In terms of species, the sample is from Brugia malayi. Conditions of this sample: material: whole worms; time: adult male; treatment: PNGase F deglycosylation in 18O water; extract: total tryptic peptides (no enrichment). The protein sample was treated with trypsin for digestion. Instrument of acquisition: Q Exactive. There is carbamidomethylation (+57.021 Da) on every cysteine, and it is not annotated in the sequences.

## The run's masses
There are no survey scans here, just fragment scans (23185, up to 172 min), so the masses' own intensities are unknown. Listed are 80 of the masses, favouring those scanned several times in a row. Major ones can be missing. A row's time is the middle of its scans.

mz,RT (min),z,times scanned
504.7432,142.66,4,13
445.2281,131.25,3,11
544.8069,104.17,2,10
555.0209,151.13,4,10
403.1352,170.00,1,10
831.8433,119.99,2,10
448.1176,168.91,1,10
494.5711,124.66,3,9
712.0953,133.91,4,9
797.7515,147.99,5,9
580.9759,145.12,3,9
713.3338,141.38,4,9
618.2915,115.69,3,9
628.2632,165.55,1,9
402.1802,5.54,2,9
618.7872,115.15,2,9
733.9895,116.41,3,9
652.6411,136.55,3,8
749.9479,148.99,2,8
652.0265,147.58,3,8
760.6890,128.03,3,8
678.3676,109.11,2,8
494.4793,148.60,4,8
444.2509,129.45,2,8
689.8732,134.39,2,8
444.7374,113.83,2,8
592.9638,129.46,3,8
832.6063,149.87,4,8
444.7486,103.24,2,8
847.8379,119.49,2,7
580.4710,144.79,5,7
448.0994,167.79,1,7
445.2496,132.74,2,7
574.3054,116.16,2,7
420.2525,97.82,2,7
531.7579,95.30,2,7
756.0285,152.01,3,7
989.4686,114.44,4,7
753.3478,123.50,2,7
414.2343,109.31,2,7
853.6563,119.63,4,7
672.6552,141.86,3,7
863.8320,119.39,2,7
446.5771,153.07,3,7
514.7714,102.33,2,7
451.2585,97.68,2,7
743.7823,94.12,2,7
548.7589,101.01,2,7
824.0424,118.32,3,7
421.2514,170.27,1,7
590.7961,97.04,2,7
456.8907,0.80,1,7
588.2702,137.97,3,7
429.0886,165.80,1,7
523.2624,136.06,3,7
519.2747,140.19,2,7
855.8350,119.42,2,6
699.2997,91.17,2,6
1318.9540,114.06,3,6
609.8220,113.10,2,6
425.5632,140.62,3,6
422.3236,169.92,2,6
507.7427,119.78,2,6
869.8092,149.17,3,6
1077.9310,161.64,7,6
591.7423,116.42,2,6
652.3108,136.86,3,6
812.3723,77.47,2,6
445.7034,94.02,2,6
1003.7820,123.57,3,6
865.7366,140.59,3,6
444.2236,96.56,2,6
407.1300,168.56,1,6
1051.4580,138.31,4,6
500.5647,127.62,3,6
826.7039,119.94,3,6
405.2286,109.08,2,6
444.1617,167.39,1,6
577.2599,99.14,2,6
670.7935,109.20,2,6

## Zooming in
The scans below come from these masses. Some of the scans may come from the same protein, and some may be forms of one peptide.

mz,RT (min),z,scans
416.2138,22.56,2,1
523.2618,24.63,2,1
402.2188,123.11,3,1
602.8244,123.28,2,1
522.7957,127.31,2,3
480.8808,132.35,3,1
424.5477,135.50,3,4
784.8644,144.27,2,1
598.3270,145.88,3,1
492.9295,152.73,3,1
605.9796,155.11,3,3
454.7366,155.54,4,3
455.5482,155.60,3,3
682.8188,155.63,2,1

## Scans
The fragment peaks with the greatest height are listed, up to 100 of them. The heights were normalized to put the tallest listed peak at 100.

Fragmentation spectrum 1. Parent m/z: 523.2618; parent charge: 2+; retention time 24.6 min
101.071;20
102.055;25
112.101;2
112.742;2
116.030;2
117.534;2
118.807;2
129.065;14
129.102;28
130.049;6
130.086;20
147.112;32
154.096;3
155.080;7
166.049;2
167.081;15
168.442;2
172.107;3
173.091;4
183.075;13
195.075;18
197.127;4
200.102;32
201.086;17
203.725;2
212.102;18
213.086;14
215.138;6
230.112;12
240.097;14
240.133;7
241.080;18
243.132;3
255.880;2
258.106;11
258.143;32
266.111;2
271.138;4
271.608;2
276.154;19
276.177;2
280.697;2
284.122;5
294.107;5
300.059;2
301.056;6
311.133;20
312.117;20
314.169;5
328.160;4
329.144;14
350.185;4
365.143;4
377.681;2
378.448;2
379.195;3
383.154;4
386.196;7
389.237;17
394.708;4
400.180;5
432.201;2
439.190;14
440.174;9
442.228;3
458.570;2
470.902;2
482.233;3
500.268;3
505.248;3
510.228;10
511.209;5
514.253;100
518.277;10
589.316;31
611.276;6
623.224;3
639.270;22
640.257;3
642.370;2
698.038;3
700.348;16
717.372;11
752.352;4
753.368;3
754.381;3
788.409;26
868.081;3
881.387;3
Best hit: QEAQAEIEK - confident, 99%
Protein: V-type proton ATPase subunit G (A0A5S6PAW7)
What each peak is:
* 101.071 = a1
* 102.055 = imm. E
* 129.102 = y1-H2O
* 130.086 = y1-NH3
* 147.112 = y1
* 172.107 = int AQ-CO
* 173.091 = int EA-CO
* 183.075 = int EA-H2O
* 200.102 = int AQ
* 201.086 = int EA
* 215.138 = int EI-CO
* 230.112 = a2
* 240.097 = b2-H2O
* 241.080 = b2-NH3
* 243.132 = int EI
* 258.106 = b2
* 258.143 = y2-H2O
* 271.138 = int AQA
* 276.154 = y2
* 311.133 = b3-H2O
* 312.117 = b3-NH3
* 314.169 = int AEI
* 329.144 = b3
* 350.185 = y6-H2O++
* 386.196 = y7-NH3++
* 389.237 = y3
* 394.708 = y7++
* 400.180 = int EAQA
* 439.190 = b4-H2O
* 440.174 = b4-NH3
* 442.228 = int QAEI
* 500.268 = y4-H2O
* 510.228 = b5-H2O
* 511.209 = b5-NH3
* 514.253 = precursor-H2O++
* 518.277 = y4
* 589.316 = y5
* 639.270 = b6-H2O
* 640.257 = b6-NH3
* 700.348 = y6-NH3
* 717.372 = y6
* 752.352 = b7-H2O
* 788.409 = y7
* 881.387 = b8-H2O

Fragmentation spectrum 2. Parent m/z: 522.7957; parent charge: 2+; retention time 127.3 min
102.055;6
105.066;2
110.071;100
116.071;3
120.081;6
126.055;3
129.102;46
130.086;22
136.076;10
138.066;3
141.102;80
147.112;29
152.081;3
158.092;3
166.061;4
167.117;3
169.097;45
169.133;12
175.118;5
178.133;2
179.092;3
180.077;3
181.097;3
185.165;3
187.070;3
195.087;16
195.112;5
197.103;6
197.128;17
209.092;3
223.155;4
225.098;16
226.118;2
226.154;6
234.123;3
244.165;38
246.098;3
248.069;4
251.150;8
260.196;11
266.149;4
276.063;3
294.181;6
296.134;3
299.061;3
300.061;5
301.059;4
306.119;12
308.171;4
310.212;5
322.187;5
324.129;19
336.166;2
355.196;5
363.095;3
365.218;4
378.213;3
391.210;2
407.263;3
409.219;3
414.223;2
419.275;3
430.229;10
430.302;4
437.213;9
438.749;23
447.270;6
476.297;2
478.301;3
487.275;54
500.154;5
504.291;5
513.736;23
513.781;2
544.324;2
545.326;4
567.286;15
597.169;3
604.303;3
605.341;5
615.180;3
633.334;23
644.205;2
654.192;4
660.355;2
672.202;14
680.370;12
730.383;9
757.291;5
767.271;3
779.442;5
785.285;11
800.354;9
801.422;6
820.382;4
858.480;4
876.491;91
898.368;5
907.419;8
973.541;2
Best hit: APPVIHGEPK - confident, 99%
Protein: Bm5067, isoform b (Bm5067, A0A1I9G323)
What each peak is:
* 102.055 = imm. E
* 110.071 = imm. H
* 129.102 = y1-H2O
* 130.086 = y1-NH3
* 141.102 = a2
* 147.112 = y1
* 167.117 = int PP-CO
* 169.097 = b2
* 169.133 = int PV-CO
* 187.070 = int GE
* 195.087 = int HG
* 195.112 = int PP
* 197.128 = int PV
* 223.155 = int IH-CO
* 226.154 = y2-H2O
* 244.165 = y2
* 251.150 = int IH
* 266.149 = b3
* 294.181 = int PPV
* 306.119 = int HGE-H2O
* 308.171 = int IHG
* 310.212 = int PVI
* 324.129 = int HGE
* 355.196 = y3-H2O
* 365.218 = b4
* 407.263 = int PPVI
* 430.229 = y4
* 437.213 = int IHGE
* 438.749 = y8++
* 447.270 = int PVIH
* 478.301 = b5
* 487.275 = y9++
* 504.291 = int PVIHG
* 544.324 = int PPVIH
* 567.286 = y5
* 633.334 = int PVIHGE
* 680.370 = y6
* 779.442 = y7
* 801.422 = b8
* 858.480 = y8-H2O
* 876.491 = y8
* 973.541 = y9

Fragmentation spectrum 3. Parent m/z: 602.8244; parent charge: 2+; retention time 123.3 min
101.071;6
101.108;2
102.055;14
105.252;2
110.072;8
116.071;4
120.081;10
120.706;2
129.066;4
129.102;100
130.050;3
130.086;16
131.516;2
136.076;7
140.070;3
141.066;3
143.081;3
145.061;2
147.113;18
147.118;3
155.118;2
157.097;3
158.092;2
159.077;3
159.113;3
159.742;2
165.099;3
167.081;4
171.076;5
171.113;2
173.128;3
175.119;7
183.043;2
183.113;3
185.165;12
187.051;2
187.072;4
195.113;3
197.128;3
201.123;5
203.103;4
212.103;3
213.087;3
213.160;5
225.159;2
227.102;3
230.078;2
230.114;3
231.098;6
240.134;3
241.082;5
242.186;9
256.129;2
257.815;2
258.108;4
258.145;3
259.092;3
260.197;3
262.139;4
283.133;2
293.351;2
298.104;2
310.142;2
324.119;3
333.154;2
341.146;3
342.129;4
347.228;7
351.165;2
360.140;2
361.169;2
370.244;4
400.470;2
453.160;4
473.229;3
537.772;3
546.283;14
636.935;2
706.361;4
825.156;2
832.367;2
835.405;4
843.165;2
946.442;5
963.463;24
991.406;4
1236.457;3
Best hit: IKQETEESIK - confident, 99%
Protein: V-type proton ATPase subunit G (A0A5S6PAW7)
What each peak is:
* 101.071 = imm. Q
* 101.108 = imm. K
* 102.055 = imm. E
* 129.102 = y1-H2O
* 130.086 = y1-NH3
* 147.113 = y1
* 225.159 = b2-NH3
* 242.186 = b2
* 260.197 = y2
* 342.129 = int ETE-H2O
* 347.228 = y3
* 360.140 = int ETE
* 370.244 = b3
* 473.229 = b8++
* 537.772 = y9-NH3++
* 546.283 = y9++
* 706.361 = y6
* 835.405 = y7
* 946.442 = y8-NH3
* 963.463 = y8

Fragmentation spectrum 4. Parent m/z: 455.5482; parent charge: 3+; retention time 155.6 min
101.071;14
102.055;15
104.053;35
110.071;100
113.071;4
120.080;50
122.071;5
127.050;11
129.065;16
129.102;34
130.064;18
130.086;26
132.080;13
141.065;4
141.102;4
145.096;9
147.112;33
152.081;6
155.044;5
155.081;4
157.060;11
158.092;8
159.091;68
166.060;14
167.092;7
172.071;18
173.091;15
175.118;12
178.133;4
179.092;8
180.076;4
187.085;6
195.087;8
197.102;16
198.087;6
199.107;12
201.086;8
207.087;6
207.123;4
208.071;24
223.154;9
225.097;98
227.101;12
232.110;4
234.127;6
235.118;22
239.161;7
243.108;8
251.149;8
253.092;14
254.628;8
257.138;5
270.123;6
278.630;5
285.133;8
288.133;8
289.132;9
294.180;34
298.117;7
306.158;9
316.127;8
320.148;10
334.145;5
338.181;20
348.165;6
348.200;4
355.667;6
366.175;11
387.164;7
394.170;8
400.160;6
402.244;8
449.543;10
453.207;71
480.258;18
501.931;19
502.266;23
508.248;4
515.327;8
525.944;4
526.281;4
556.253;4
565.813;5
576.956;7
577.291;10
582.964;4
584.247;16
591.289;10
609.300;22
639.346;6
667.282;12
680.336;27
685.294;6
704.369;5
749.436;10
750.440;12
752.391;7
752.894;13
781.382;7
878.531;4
Best hit: SHLDMTAEWFK - confident, 99%
Protein: Bm5067, isoform b (Bm5067, A0A1I9G323)
What each peak is:
* 102.055 = imm. E
* 104.053 = imm. M
* 110.071 = imm. H
* 120.080 = imm. F
* 129.102 = y1-H2O
* 130.086 = y1-NH3
* 145.096 = int TA-CO
* 147.112 = y1
* 155.081 = int TA-H2O
* 159.091 = imm. W
* 173.091 = int TA
* 197.102 = a2
* 201.086 = int AE
* 207.087 = b2-H2O
* 223.154 = int HL-CO
* 225.097 = b2
* 251.149 = int HL
* 288.133 = int EW-CO
* 294.180 = y2
* 298.117 = int EW-H2O
* 316.127 = int EW
* 334.145 = b6-H2O++
* 338.181 = b3
* 366.175 = int HLD
* 387.164 = int AEW
* 449.543 = precursor-H2O+++
* 453.207 = b4
* 480.258 = y3
* 556.253 = a5
* 584.247 = b5
* 591.289 = y4-H2O
* 609.300 = y4
* 667.282 = b6-H2O
* 680.336 = y5
* 685.294 = b6
* 781.382 = y6
Apparently also in the isolation window: AGNAPEFHDKPHIVQR [z=4] - b2 129.065, y1 175.118, b3 243.108, y3 402.244, y4 515.327, y6 749.436

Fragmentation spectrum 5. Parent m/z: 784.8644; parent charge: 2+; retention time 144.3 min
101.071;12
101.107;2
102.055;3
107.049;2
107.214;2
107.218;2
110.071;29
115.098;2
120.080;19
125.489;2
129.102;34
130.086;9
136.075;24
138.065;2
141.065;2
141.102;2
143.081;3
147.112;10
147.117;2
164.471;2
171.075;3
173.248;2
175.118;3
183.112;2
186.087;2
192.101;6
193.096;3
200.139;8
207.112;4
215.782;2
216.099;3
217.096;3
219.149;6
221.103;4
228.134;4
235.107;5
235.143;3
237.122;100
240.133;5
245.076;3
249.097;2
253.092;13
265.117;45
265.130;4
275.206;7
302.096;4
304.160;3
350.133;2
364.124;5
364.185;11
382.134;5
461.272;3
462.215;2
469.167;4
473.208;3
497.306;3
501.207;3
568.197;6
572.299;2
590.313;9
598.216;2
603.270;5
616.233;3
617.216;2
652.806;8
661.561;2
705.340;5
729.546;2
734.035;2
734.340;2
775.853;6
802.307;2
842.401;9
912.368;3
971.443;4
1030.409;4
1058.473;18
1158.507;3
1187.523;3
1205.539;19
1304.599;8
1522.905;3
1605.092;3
Best hit: TYVFSEHDEGEKK - confident, 99%
Protein: Bm5067, isoform b (Bm5067, A0A1I9G323)
What each peak is:
* 101.107 = imm. K
* 102.055 = imm. E
* 110.071 = imm. H
* 120.080 = imm. F
* 129.102 = y1-H2O
* 130.086 = y1-NH3
* 136.075 = imm. Y
* 147.112 = y1
* 207.112 = int FS-CO
* 217.096 = int FS-H2O
* 235.107 = int FS
* 237.122 = a2
* 245.076 = int DE
* 253.092 = int HD
* 265.117 = b2
* 275.206 = y2
* 302.096 = int DEG
* 364.124 = int EHD-H2O
* 364.185 = b3
* 382.134 = int EHD
* 461.272 = y4
* 469.167 = int SEHD
* 501.207 = int FSEH
* 572.299 = y5-H2O
* 590.313 = y5
* 603.270 = y10++
* 652.806 = y11++
* 705.340 = y6
* 734.340 = y12++
* 775.853 = precursor-H2O++
* 842.401 = y7
* 971.443 = y8
* 1058.473 = y9
* 1187.523 = y10-H2O
* 1205.539 = y10
* 1304.599 = y11

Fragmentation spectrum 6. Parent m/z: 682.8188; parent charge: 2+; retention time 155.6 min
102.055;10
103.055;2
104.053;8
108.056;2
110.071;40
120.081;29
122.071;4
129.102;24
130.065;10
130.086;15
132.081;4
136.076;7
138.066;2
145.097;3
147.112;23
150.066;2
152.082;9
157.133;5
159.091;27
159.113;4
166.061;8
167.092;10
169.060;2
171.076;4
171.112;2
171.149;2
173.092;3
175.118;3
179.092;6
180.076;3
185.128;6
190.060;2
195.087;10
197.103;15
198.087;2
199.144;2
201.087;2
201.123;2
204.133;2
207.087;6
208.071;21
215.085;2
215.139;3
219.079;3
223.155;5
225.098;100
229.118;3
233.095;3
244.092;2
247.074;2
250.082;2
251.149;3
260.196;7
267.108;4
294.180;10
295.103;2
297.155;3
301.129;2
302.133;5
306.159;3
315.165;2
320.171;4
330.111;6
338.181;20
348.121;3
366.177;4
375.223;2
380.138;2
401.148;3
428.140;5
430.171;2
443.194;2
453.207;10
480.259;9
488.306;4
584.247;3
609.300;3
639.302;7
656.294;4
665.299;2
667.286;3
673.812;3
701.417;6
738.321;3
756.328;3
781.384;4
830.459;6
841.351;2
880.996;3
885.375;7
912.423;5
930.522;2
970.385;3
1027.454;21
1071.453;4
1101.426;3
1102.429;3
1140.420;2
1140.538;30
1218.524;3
The same neutral mass as scan 4, at another charge and at about the same time. Shared peaks include that scan's b3, b4, b5, y1, y2, y3, y4 and y6.
Best hit: SHLDMTAEWFK - confident, 99%
Protein: Bm5067, isoform b (Bm5067, A0A1I9G323)
What each peak is:
* 102.055 = imm. E
* 104.053 = imm. M
* 110.071 = imm. H
* 120.081 = imm. F
* 129.102 = y1-H2O
* 130.086 = y1-NH3
* 145.097 = int TA-CO
* 147.112 = y1
* 159.091 = imm. W
* 173.092 = int TA
* 197.103 = a2
* 201.087 = int AE
* 201.123 = int LD-CO
* 207.087 = b2-H2O
* 215.085 = int MT-H2O
* 219.079 = int DM-CO
* 223.155 = int HL-CO
* 225.098 = b2
* 229.118 = int LD
* 233.095 = int MT
* 247.074 = int DM
* 251.149 = int HL
* 294.180 = y2
* 302.133 = int TAE
* 320.171 = b3-H2O
* 330.111 = int DMT-H2O
* 338.181 = b3
* 348.121 = int DMT
* 366.177 = int HLD
* 443.194 = b8++
* 453.207 = b4
* 480.259 = y3
* 584.247 = b5
* 609.300 = y4
* 639.302 = y10++
* 667.286 = b6-H2O
* 673.812 = precursor-H2O++
* 738.321 = b7-H2O
* 756.328 = b7
* 781.384 = y6
* 885.375 = b8
* 912.423 = y7
* 1027.454 = y8
* 1071.453 = b9
* 1140.538 = y9
* 1218.524 = b10

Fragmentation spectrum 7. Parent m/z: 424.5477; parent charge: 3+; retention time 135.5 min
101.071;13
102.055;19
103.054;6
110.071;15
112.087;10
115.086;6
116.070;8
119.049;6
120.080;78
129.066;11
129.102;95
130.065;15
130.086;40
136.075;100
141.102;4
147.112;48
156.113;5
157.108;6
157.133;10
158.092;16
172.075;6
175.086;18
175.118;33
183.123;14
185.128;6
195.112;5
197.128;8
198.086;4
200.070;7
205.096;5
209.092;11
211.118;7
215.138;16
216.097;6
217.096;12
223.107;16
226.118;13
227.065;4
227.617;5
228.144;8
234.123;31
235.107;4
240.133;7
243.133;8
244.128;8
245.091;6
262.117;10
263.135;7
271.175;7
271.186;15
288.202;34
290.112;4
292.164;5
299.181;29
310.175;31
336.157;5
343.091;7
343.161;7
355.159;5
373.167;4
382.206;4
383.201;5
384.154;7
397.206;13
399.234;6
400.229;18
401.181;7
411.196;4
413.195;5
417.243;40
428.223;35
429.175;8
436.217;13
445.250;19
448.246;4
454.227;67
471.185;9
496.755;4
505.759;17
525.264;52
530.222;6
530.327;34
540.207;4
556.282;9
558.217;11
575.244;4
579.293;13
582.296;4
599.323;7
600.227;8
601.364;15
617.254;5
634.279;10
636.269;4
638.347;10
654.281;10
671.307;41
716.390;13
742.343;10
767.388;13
Best hit: NFDKELAGSYK - confident, 99%
Protein: Bm5067, isoform b (Bm5067, A0A1I9G323)
What each peak is:
* 102.055 = imm. E
* 120.080 = imm. F
* 129.102 = y1-H2O
* 130.086 = y1-NH3
* 136.075 = imm. Y
* 147.112 = y1
* 198.086 = int AGS-H2O
* 216.097 = int AGS
* 227.617 = y4++
* 234.123 = a2
* 245.091 = b2-NH3
* 262.117 = b2
* 263.135 = y5++
* 292.164 = y2-H2O
* 310.175 = y2
* 355.159 = int DKE-H2O
* 373.167 = int DKE
* 397.206 = y3
* 436.217 = y4-H2O
* 448.246 = y8++
* 454.227 = y4
* 496.755 = y9-H2O++
* 505.759 = y9++
* 525.264 = y5
* 579.293 = y10++
* 617.254 = b5-NH3
* 634.279 = b5
* 638.347 = y6
* 767.388 = y7
Apparently also in the isolation window: RAAEQDAIELR [z=3] - y1 175.118, b2 228.144, y2 288.202, b3 299.181, y3 417.243, b4 428.223, y4 530.327, b5 556.282, y5 601.364, b6 671.307, y6 716.390, b7 742.343

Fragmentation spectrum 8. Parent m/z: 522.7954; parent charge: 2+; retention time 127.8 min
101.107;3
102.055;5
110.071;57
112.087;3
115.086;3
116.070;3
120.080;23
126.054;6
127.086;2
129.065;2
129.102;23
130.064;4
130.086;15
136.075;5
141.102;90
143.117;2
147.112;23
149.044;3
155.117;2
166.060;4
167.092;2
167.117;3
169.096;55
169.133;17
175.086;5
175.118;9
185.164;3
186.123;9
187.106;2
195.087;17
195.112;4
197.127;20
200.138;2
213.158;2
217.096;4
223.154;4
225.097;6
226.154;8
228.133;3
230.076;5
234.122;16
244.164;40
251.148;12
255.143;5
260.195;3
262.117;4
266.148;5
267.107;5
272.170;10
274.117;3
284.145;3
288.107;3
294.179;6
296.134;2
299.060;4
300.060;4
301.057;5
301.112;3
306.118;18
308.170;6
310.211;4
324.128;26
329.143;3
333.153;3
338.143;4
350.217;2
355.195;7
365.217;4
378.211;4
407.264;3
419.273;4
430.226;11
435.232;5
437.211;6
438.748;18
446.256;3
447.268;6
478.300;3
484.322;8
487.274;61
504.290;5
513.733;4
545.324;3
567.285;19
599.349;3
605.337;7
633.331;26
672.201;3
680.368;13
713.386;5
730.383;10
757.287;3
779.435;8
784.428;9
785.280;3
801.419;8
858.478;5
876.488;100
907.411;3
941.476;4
The same precursor as scan 2 and at about the same time. Recurring here: scan 2's y2, y4, y5, y6, y7, y8, y8++ and y9++.
Best hit: APPVIHGEPK - confident, 99%
Protein: Bm5067, isoform b (Bm5067, A0A1I9G323)
What each peak is:
* 101.107 = imm. K
* 102.055 = imm. E
* 110.071 = imm. H
* 129.102 = y1-H2O
* 130.086 = y1-NH3
* 141.102 = a2
* 147.112 = y1
* 167.092 = int HG-CO
* 167.117 = int PP-CO
* 169.096 = b2
* 169.133 = int PV-CO
* 185.164 = int VI-CO
* 195.087 = int HG
* 195.112 = int PP
* 197.127 = int PV
* 213.158 = int VI
* 223.154 = int IH-CO
* 226.154 = y2-H2O
* 244.164 = y2
* 251.148 = int IH
* 266.148 = b3
* 284.145 = y5++
* 294.179 = int PPV
* 306.118 = int HGE-H2O
* 308.170 = int IHG
* 310.211 = int PVI
* 324.128 = int HGE
* 350.217 = int VIH
* 355.195 = y3-H2O
* 365.217 = b4
* 407.264 = int PPVI
* 430.226 = y4
* 437.211 = int IHGE
* 438.748 = y8++
* 447.268 = int PVIH
* 478.300 = b5
* 487.274 = y9++
* 504.290 = int PVIHG
* 567.285 = y5
* 633.331 = int PVIHGE
* 680.368 = y6
* 779.435 = y7
* 801.419 = b8
* 858.478 = y8-H2O
* 876.488 = y8

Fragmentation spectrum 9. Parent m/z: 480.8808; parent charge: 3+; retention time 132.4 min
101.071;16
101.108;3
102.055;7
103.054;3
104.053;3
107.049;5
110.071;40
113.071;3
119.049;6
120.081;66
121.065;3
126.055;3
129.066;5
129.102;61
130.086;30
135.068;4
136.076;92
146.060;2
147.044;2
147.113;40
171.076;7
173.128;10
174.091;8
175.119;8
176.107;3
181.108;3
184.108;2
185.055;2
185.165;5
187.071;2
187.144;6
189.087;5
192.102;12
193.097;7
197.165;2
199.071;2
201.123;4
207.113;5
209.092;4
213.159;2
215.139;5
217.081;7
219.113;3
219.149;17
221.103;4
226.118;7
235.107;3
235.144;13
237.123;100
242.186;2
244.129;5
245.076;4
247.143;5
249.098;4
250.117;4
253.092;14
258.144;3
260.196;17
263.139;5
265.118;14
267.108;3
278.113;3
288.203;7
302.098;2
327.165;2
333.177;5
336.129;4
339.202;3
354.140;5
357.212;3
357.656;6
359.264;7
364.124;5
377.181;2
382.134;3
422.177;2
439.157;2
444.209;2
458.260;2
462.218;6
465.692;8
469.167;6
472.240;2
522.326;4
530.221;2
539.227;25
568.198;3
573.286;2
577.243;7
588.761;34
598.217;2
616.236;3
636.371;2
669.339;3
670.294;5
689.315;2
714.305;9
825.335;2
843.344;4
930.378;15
Against scan 5, the neutral mass is about 128.09 Da lighter. Shared peaks include that scan's b2 and y1. Shifted by that mass: that scan's y4 to 333.177 (y3 here), y5 to 462.218 (y4 here), y6 to 577.243 (y5 here), y7 to 714.305 (y6 here), y8 to 843.344 (y7 here).
Best hit: TYVFSEHDEGEK - confident, 99%
Protein: Bm5067, isoform b (Bm5067, A0A1I9G323)
What each peak is:
* 101.108 = imm. K
* 102.055 = imm. E
* 110.071 = imm. H
* 120.081 = imm. F
* 129.102 = y1-H2O
* 130.086 = y1-NH3
* 136.076 = imm. Y
* 147.113 = y1
* 187.071 = int EG
* 207.113 = int FS-CO
* 219.149 = int VF-CO
* 235.107 = int FS
* 235.144 = int YV-CO
* 237.123 = a2
* 245.076 = int DE
* 247.143 = int VF
* 249.098 = int EH-H2O
* 253.092 = int HD
* 258.144 = y2-H2O
* 263.139 = int YV
* 265.118 = b2
* 267.108 = int EH
* 302.098 = int DEG
* 333.177 = y3
* 336.129 = int SEH-H2O
* 354.140 = int SEH
* 357.656 = y6++
* 364.124 = int EHD-H2O
* 382.134 = int EHD
* 422.177 = y7++
* 439.157 = int HDEG
* 444.209 = y4-H2O
* 462.218 = y4
* 465.692 = y8++
* 469.167 = int SEHD
* 530.221 = y9-H2O++
* 539.227 = y9++
* 577.243 = y5
* 588.761 = y10++
* 670.294 = y11++
* 714.305 = y6
* 825.335 = y7-H2O
* 843.344 = y7
* 930.378 = y8
Apparently also in the isolation window: TDKIDDNNYVLK [z=3] - b2 217.081, y2 260.196, y3 359.264, b4 458.260, y4 522.326, b5 573.286, y5 636.371

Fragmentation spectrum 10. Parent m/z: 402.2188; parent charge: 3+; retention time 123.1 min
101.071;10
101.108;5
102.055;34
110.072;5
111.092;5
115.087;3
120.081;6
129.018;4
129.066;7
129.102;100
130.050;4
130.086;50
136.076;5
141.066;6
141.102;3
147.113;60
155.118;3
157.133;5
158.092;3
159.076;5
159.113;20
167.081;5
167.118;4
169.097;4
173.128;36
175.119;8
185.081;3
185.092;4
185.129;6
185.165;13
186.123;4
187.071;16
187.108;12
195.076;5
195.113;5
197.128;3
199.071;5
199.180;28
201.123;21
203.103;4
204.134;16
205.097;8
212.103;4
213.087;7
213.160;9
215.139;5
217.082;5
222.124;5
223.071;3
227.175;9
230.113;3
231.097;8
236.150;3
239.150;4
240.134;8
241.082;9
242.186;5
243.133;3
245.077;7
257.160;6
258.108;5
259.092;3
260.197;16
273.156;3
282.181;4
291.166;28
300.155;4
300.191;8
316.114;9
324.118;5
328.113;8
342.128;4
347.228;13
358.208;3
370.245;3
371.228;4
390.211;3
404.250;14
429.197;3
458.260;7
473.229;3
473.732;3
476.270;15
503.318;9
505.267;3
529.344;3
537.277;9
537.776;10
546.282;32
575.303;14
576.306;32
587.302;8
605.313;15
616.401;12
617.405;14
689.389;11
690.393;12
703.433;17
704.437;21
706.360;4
The same neutral mass as scan 3, in a different charge state and at about the same time. Shared peaks include scan 3's b2, b3, b8++, y1, y2, y3, y6 and y9++.
Best hit: IKQETEESIK - confident, 99%
Protein: V-type proton ATPase subunit G (A0A5S6PAW7)
What each peak is:
* 101.071 = imm. Q
* 101.108 = imm. K
* 102.055 = imm. E
* 129.102 = y1-H2O
* 130.086 = y1-NH3
* 147.113 = y1
* 242.186 = b2
* 260.197 = y2
* 347.228 = y3
* 370.245 = b3
* 458.260 = y4-H2O
* 473.229 = b8++
* 473.732 = b8++ 13C
* 476.270 = y4
* 537.277 = y9-H2O++
* 537.776 = y9-H2O++ 13C
* 546.282 = y9++
* 587.302 = y5-H2O
* 605.313 = y5
* 706.360 = y6

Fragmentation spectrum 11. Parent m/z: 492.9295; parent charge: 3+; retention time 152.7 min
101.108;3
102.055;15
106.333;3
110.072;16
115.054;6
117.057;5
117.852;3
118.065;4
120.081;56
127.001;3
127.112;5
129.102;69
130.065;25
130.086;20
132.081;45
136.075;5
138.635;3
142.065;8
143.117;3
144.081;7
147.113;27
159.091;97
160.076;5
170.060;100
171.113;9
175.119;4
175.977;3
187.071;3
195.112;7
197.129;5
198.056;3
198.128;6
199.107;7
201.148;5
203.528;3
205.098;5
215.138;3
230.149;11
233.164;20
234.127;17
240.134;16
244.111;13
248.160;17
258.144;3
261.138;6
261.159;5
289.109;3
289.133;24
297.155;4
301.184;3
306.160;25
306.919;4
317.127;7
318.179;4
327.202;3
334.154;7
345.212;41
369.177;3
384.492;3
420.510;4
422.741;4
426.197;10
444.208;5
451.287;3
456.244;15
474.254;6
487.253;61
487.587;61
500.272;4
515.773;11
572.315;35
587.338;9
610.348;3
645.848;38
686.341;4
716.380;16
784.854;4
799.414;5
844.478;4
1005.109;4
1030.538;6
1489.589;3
Best hit: WFLGEKEIEPTK - confident, 99%
Protein: Bm5067, isoform b (Bm5067, A0A1I9G323)
What each peak is:
* 101.108 = imm. K
* 102.055 = imm. E
* 120.081 = imm. F
* 129.102 = y1-H2O
* 130.086 = y1-NH3
* 143.117 = int LG-CO
* 147.113 = y1
* 159.091 = imm. W
* 171.113 = int LG
* 187.071 = int GE
* 199.107 = int PT
* 230.149 = y2-H2O
* 233.164 = int FL-CO
* 240.134 = int EK-H2O
* 248.160 = y2
* 258.144 = int EK
* 261.159 = int FL
* 306.160 = a2
* 318.179 = int FLG
* 327.202 = y3-H2O
* 334.154 = b2
* 345.212 = y3
* 422.741 = y7++
* 444.208 = int GEKE
* 456.244 = y4-H2O
* 474.254 = y4
* 487.253 = precursor-NH3+++
* 487.587 = precursor-NH3+++ 13C
* 500.272 = int EKEI
* 515.773 = y9++
* 572.315 = y10++
* 587.338 = y5
* 645.848 = y11++
* 716.380 = y6
* 844.478 = y7
* 1030.538 = y9

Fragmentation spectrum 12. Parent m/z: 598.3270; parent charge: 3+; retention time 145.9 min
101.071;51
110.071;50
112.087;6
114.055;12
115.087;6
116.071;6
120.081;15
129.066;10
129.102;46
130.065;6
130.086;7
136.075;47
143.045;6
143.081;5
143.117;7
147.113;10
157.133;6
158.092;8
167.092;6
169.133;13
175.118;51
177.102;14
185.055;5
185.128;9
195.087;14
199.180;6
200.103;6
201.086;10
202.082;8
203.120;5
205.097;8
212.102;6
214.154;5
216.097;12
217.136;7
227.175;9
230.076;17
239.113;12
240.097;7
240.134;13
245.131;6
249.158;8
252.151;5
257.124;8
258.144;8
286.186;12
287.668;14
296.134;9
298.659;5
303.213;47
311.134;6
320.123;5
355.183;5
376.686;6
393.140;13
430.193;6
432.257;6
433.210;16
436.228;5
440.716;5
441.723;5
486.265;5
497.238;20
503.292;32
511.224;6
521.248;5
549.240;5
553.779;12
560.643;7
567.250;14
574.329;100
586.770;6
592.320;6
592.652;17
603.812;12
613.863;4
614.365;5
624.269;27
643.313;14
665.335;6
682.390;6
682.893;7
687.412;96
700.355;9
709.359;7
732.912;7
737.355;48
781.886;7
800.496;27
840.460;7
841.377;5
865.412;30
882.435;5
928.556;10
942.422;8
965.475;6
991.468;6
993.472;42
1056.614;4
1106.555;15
Best hit: [+42.0106]-ASQTHGIQQLLAAEKR - confident, 99%
Protein: V-type proton ATPase subunit G (A0A5S6PAW7)
What each peak is:
* 101.071 = imm. Q
* 110.071 = imm. H
* 112.087 = imm. R-NH3
* 114.055 = b1
* 115.087 = int AA-CO
* 143.081 = int AA
* 157.133 = int LA-CO
* 158.092 = y1-NH3
* 167.092 = int HG-CO
* 175.118 = y1
* 185.128 = int LA
* 195.087 = int HG
* 199.180 = int LL-CO
* 201.086 = b2
* 216.097 = int SQ
* 227.175 = int LL
* 239.113 = int TH
* 240.134 = int EK-H2O
* 252.151 = y4++
* 257.124 = int QQ
* 258.144 = int EK
* 286.186 = y2-NH3
* 287.668 = y5++
* 296.134 = int THG
* 303.213 = y2
* 311.134 = b3-H2O
* 430.193 = b4
* 432.257 = y3
* 433.210 = b8++
* 436.228 = int HGIQ
* 486.265 = y4-NH3
* 497.238 = b9++
* 503.292 = y4
* 549.240 = b5-H2O
* 553.779 = b10++
* 560.643 = y15+++
* 567.250 = b5
* 574.329 = y5
* 592.320 = precursor-H2O+++
* 592.652 = precursor-NH3+++
* 613.863 = y11++
* 614.365 = y11++ 13C
* 624.269 = b6
* 682.390 = y12++
* 682.893 = y12++ 13C
* 687.412 = y6
* 709.359 = a7
* 732.912 = y13++
* 737.355 = b7
* 800.496 = y7
* 840.460 = y15++
* 865.412 = b8
* 928.556 = y8
* 965.475 = a9
* 993.472 = b9
* 1056.614 = y9
* 1106.555 = b10

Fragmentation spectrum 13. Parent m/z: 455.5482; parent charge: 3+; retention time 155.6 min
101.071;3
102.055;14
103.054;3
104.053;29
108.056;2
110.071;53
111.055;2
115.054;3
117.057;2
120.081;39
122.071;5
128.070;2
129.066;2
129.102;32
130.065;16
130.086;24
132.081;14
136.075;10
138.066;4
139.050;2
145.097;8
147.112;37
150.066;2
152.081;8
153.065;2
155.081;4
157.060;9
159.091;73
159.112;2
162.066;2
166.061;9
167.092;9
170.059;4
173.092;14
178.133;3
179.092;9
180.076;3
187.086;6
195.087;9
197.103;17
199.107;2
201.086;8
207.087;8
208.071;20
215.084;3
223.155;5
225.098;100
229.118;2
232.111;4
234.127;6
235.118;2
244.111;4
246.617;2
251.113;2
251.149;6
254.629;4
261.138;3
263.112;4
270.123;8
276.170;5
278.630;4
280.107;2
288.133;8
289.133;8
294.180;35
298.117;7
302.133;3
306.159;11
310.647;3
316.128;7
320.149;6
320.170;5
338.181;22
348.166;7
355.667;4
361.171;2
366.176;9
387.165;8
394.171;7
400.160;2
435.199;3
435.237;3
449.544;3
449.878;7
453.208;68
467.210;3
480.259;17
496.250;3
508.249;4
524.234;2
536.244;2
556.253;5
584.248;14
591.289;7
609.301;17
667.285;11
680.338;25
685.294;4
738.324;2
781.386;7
The same precursor as scan 4 and at about the same time. Recurring here: scan 4's b5, b6, y1, y2, y3, y4, y5 and y6.
Best hit: SHLDMTAEWFK - confident, 99%
Protein: Bm5067, isoform b (Bm5067, A0A1I9G323)
What each peak is:
* 102.055 = imm. E
* 104.053 = imm. M
* 110.071 = imm. H
* 120.081 = imm. F
* 129.102 = y1-H2O
* 130.086 = y1-NH3
* 145.097 = int TA-CO
* 147.112 = y1
* 155.081 = int TA-H2O
* 159.091 = imm. W
* 173.092 = int TA
* 197.103 = a2
* 201.086 = int AE
* 207.087 = b2-H2O
* 223.155 = int HL-CO
* 225.098 = b2
* 229.118 = int LD
* 251.149 = int HL
* 276.170 = y2-H2O
* 288.133 = int EW-CO
* 294.180 = y2
* 298.117 = int EW-H2O
* 302.133 = int TAE
* 316.128 = int EW
* 320.170 = b3-H2O
* 338.181 = b3
* 366.176 = int HLD
* 387.165 = int AEW
* 435.199 = b4-H2O
* 449.544 = precursor-H2O+++
* 453.208 = b4
* 480.259 = y3
* 556.253 = a5
* 584.248 = b5
* 591.289 = y4-H2O
* 609.301 = y4
* 667.285 = b6-H2O
* 680.338 = y5
* 685.294 = b6
* 738.324 = b7-H2O
* 781.386 = y6

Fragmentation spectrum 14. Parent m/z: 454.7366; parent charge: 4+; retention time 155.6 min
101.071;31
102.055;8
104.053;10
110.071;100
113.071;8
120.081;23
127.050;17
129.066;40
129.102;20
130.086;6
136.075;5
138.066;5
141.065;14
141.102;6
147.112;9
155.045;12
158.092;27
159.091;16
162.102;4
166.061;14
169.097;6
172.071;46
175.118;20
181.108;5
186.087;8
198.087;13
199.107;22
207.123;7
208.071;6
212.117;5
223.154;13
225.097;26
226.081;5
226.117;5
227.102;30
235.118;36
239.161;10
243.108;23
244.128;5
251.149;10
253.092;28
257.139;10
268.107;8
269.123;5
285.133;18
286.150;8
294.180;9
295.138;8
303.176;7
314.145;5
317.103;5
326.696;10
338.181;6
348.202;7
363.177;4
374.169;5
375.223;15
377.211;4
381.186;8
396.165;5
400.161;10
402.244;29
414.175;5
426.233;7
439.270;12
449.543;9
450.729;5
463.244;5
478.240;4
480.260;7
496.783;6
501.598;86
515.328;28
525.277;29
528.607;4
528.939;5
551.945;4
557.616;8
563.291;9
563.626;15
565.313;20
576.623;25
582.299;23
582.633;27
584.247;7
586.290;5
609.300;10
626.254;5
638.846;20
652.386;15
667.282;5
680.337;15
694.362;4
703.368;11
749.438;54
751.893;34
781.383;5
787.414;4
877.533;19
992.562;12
Best hit: AGNAPEFHDKPHIVQR - confident, 99%
Protein: Bm5067, isoform b (Bm5067, A0A1I9G323)
What each peak is:
* 101.071 = a2
* 102.055 = imm. E
* 110.071 = imm. H
* 120.081 = imm. F
* 129.066 = b2
* 141.102 = int AP-CO
* 158.092 = y1-NH3
* 169.097 = int AP
* 172.071 = int GN
* 175.118 = y1
* 186.087 = int NA
* 199.107 = int PE-CO
* 207.123 = int PH-CO
* 223.154 = int HI-CO
* 225.097 = b3-H2O
* 226.081 = b3-NH3
* 227.102 = int PE
* 235.118 = int PH
* 243.108 = b3
* 244.128 = int DK
* 251.149 = int HI
* 253.092 = int HD
* 257.139 = int FH-CO
* 285.133 = int FH
* 286.150 = y2-NH3
* 303.176 = y2
* 314.145 = b4
* 326.696 = y5++
* 348.202 = int PHI
* 374.169 = int PEF
* 375.223 = y6++
* 377.211 = y9+++
* 381.186 = int HDK
* 396.165 = int EFH-H2O
* 400.161 = int FHD
* 402.244 = y3
* 414.175 = int EFH
* 426.233 = y10+++
* 439.270 = y7++
* 478.240 = int HDKP
* 496.783 = y8++
* 501.598 = y12+++
* 515.328 = y4
* 525.277 = y13+++
* 563.291 = y14+++
* 563.626 = y14+++ 13C
* 565.313 = y9++
* 582.299 = y15+++
* 582.633 = y15+++ 13C
* 626.254 = int PEFHD
* 638.846 = y10++
* 652.386 = y5
* 694.362 = y11-H2O++
* 703.368 = y11++
* 749.438 = y6
* 751.893 = y12++
* 787.414 = y13++
* 877.533 = y7
* 992.562 = y8
Apparently also in the isolation window: SHLDMTAEWFK [z=3] - y1 147.112, y2 294.180, b3 338.181, y3 480.260, b5 584.247, y4 609.300, y5 680.337, y6 781.383

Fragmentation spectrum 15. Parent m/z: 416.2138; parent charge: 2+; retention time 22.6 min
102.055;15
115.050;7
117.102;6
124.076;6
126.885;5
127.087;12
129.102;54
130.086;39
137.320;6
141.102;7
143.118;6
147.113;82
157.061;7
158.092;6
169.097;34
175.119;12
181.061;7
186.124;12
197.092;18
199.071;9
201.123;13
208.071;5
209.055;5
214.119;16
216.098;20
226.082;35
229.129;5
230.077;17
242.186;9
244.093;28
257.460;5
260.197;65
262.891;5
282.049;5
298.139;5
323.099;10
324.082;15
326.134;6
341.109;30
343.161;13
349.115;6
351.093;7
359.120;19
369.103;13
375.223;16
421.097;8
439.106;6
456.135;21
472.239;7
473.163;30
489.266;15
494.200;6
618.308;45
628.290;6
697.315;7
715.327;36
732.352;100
Best hit: VNENDIK - confident, 99%
Protein: Uridine diphosphate glucose pyrophosphatase NUDT14 (Bm1_50645, A0A0H5S8U0)
What each peak is:
* 102.055 = imm. E
* 129.102 = y1-H2O
* 130.086 = y1-NH3
* 147.113 = y1
* 186.124 = a2
* 197.092 = b2-NH3
* 214.119 = b2
* 216.098 = int NE-CO
* 226.082 = int NE-H2O
* 230.077 = int ND
* 242.186 = y2-H2O
* 244.093 = int NE
* 260.197 = y2
* 326.134 = b3-NH3
* 341.109 = int END-H2O
* 343.161 = b3
* 359.120 = int END
* 375.223 = y3
* 472.239 = y4-NH3
* 473.163 = int NEND
* 489.266 = y4
* 618.308 = y5
* 715.327 = y6-NH3
* 732.352 = y6

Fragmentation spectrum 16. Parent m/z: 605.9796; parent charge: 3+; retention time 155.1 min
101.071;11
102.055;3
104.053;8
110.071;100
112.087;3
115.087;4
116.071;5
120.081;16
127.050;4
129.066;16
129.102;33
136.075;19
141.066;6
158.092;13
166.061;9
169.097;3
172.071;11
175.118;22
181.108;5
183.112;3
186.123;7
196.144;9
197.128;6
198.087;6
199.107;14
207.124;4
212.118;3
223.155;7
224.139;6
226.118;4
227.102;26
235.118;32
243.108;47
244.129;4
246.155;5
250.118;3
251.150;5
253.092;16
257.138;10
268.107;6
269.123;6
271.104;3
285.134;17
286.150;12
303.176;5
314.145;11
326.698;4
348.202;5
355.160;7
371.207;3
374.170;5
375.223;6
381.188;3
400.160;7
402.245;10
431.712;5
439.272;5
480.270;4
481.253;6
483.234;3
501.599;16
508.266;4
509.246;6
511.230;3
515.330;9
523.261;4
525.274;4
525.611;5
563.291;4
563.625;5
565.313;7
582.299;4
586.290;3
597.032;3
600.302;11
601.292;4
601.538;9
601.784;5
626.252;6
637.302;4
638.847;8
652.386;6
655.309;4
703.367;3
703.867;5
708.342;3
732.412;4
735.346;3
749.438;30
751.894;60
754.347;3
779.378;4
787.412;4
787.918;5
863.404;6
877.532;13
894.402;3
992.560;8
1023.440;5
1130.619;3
Same neutral mass as scan 14, at another charge and at about the same time. Recurring here: scan 14's y9++, y10++, y11++, y12++, y13++, y13+++, y14+++ and y15+++.
Best hit: AGNAPEFHDKPHIVQR - confident, 99%
Protein: Bm5067, isoform b (Bm5067, A0A1I9G323)
What each peak is:
* 101.071 = a2
* 102.055 = imm. E
* 110.071 = imm. H
* 112.087 = imm. R-NH3
* 120.081 = imm. F
* 129.066 = b2
* 158.092 = y1-NH3
* 169.097 = int AP
* 172.071 = int GN
* 175.118 = y1
* 199.107 = int PE-CO
* 207.124 = int PH-CO
* 223.155 = int HI-CO
* 227.102 = int PE
* 235.118 = int PH
* 243.108 = b3
* 244.129 = int DK
* 251.150 = int HI
* 253.092 = int HD
* 257.138 = int FH-CO
* 285.134 = int FH
* 286.150 = y2-NH3
* 303.176 = y2
* 314.145 = b4
* 326.698 = y5++
* 348.202 = int PHI
* 374.170 = int PEF
* 375.223 = y6++
* 381.188 = int HDK
* 400.160 = int FHD
* 402.245 = y3
* 439.272 = y7++
* 511.230 = int PEFH
* 515.330 = y4
* 525.274 = y13+++
* 525.611 = y13+++ 13C
* 563.291 = y14+++
* 563.625 = y14+++ 13C
* 565.313 = y9++
* 582.299 = y15+++
* 600.302 = precursor-NH3+++
* 626.252 = int PEFHD
* 638.847 = y10++
* 652.386 = y5
* 703.367 = y11++
* 703.867 = y11++ 13C
* 732.412 = y6-NH3
* 749.438 = y6
* 751.894 = y12++
* 754.347 = int PEFHDK
* 787.412 = y13++
* 787.918 = y13++ 13C
* 877.532 = y7
* 992.560 = y8

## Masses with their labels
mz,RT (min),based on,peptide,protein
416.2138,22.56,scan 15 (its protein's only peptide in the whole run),VNENDIK,Uridine diphosphate glucose pyrophosphatase NUDT14 (A0A0H5S8U0) (rests on one peptide)
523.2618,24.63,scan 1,QEAQAEIEK,V-type proton ATPase subunit G (A0A5S6PAW7)
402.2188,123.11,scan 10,IKQETEESIK,V-type proton ATPase subunit G (A0A5S6PAW7)
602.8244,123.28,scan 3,IKQETEESIK,V-type proton ATPase subunit G (A0A5S6PAW7)
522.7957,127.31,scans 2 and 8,APPVIHGEPK,"Bm5067, isoform b (A0A1I9G323)"
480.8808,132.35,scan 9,TYVFSEHDEGEK,"Bm5067, isoform b (A0A1I9G323)"
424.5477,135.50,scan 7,NFDKELAGSYK,"Bm5067, isoform b (A0A1I9G323)"
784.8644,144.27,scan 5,TYVFSEHDEGEKK,"Bm5067, isoform b (A0A1I9G323)"
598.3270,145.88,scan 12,[+42.0106]-ASQTHGIQQLLAAEKR,V-type proton ATPase subunit G (A0A5S6PAW7)
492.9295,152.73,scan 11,WFLGEKEIEPTK,"Bm5067, isoform b (A0A1I9G323)"
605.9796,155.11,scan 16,AGNAPEFHDKPHIVQR,"Bm5067, isoform b (A0A1I9G323)"
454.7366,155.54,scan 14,AGNAPEFHDKPHIVQR,"Bm5067, isoform b (A0A1I9G323)"
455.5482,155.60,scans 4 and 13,SHLDMTAEWFK,"Bm5067, isoform b (A0A1I9G323)"
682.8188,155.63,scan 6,SHLDMTAEWFK,"Bm5067, isoform b (A0A1I9G323)"

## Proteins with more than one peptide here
- Scans 1, 3, 10 and 12: 3 peptides of V-type proton ATPase subunit G (A0A5S6PAW7). These scans cover residues 3-18, 39-47 and 74-83 of its 126 residues.
- Scans 2, 4, 5, 6, 7, 8, 9, 11, 13, 14 and 16: 7 peptides of Bm5067, isoform b (Bm5067, A0A1I9G323). These scans cover residues 20-29, 55-79, 88-98, 116-131 and 145-155 of its 217 residues.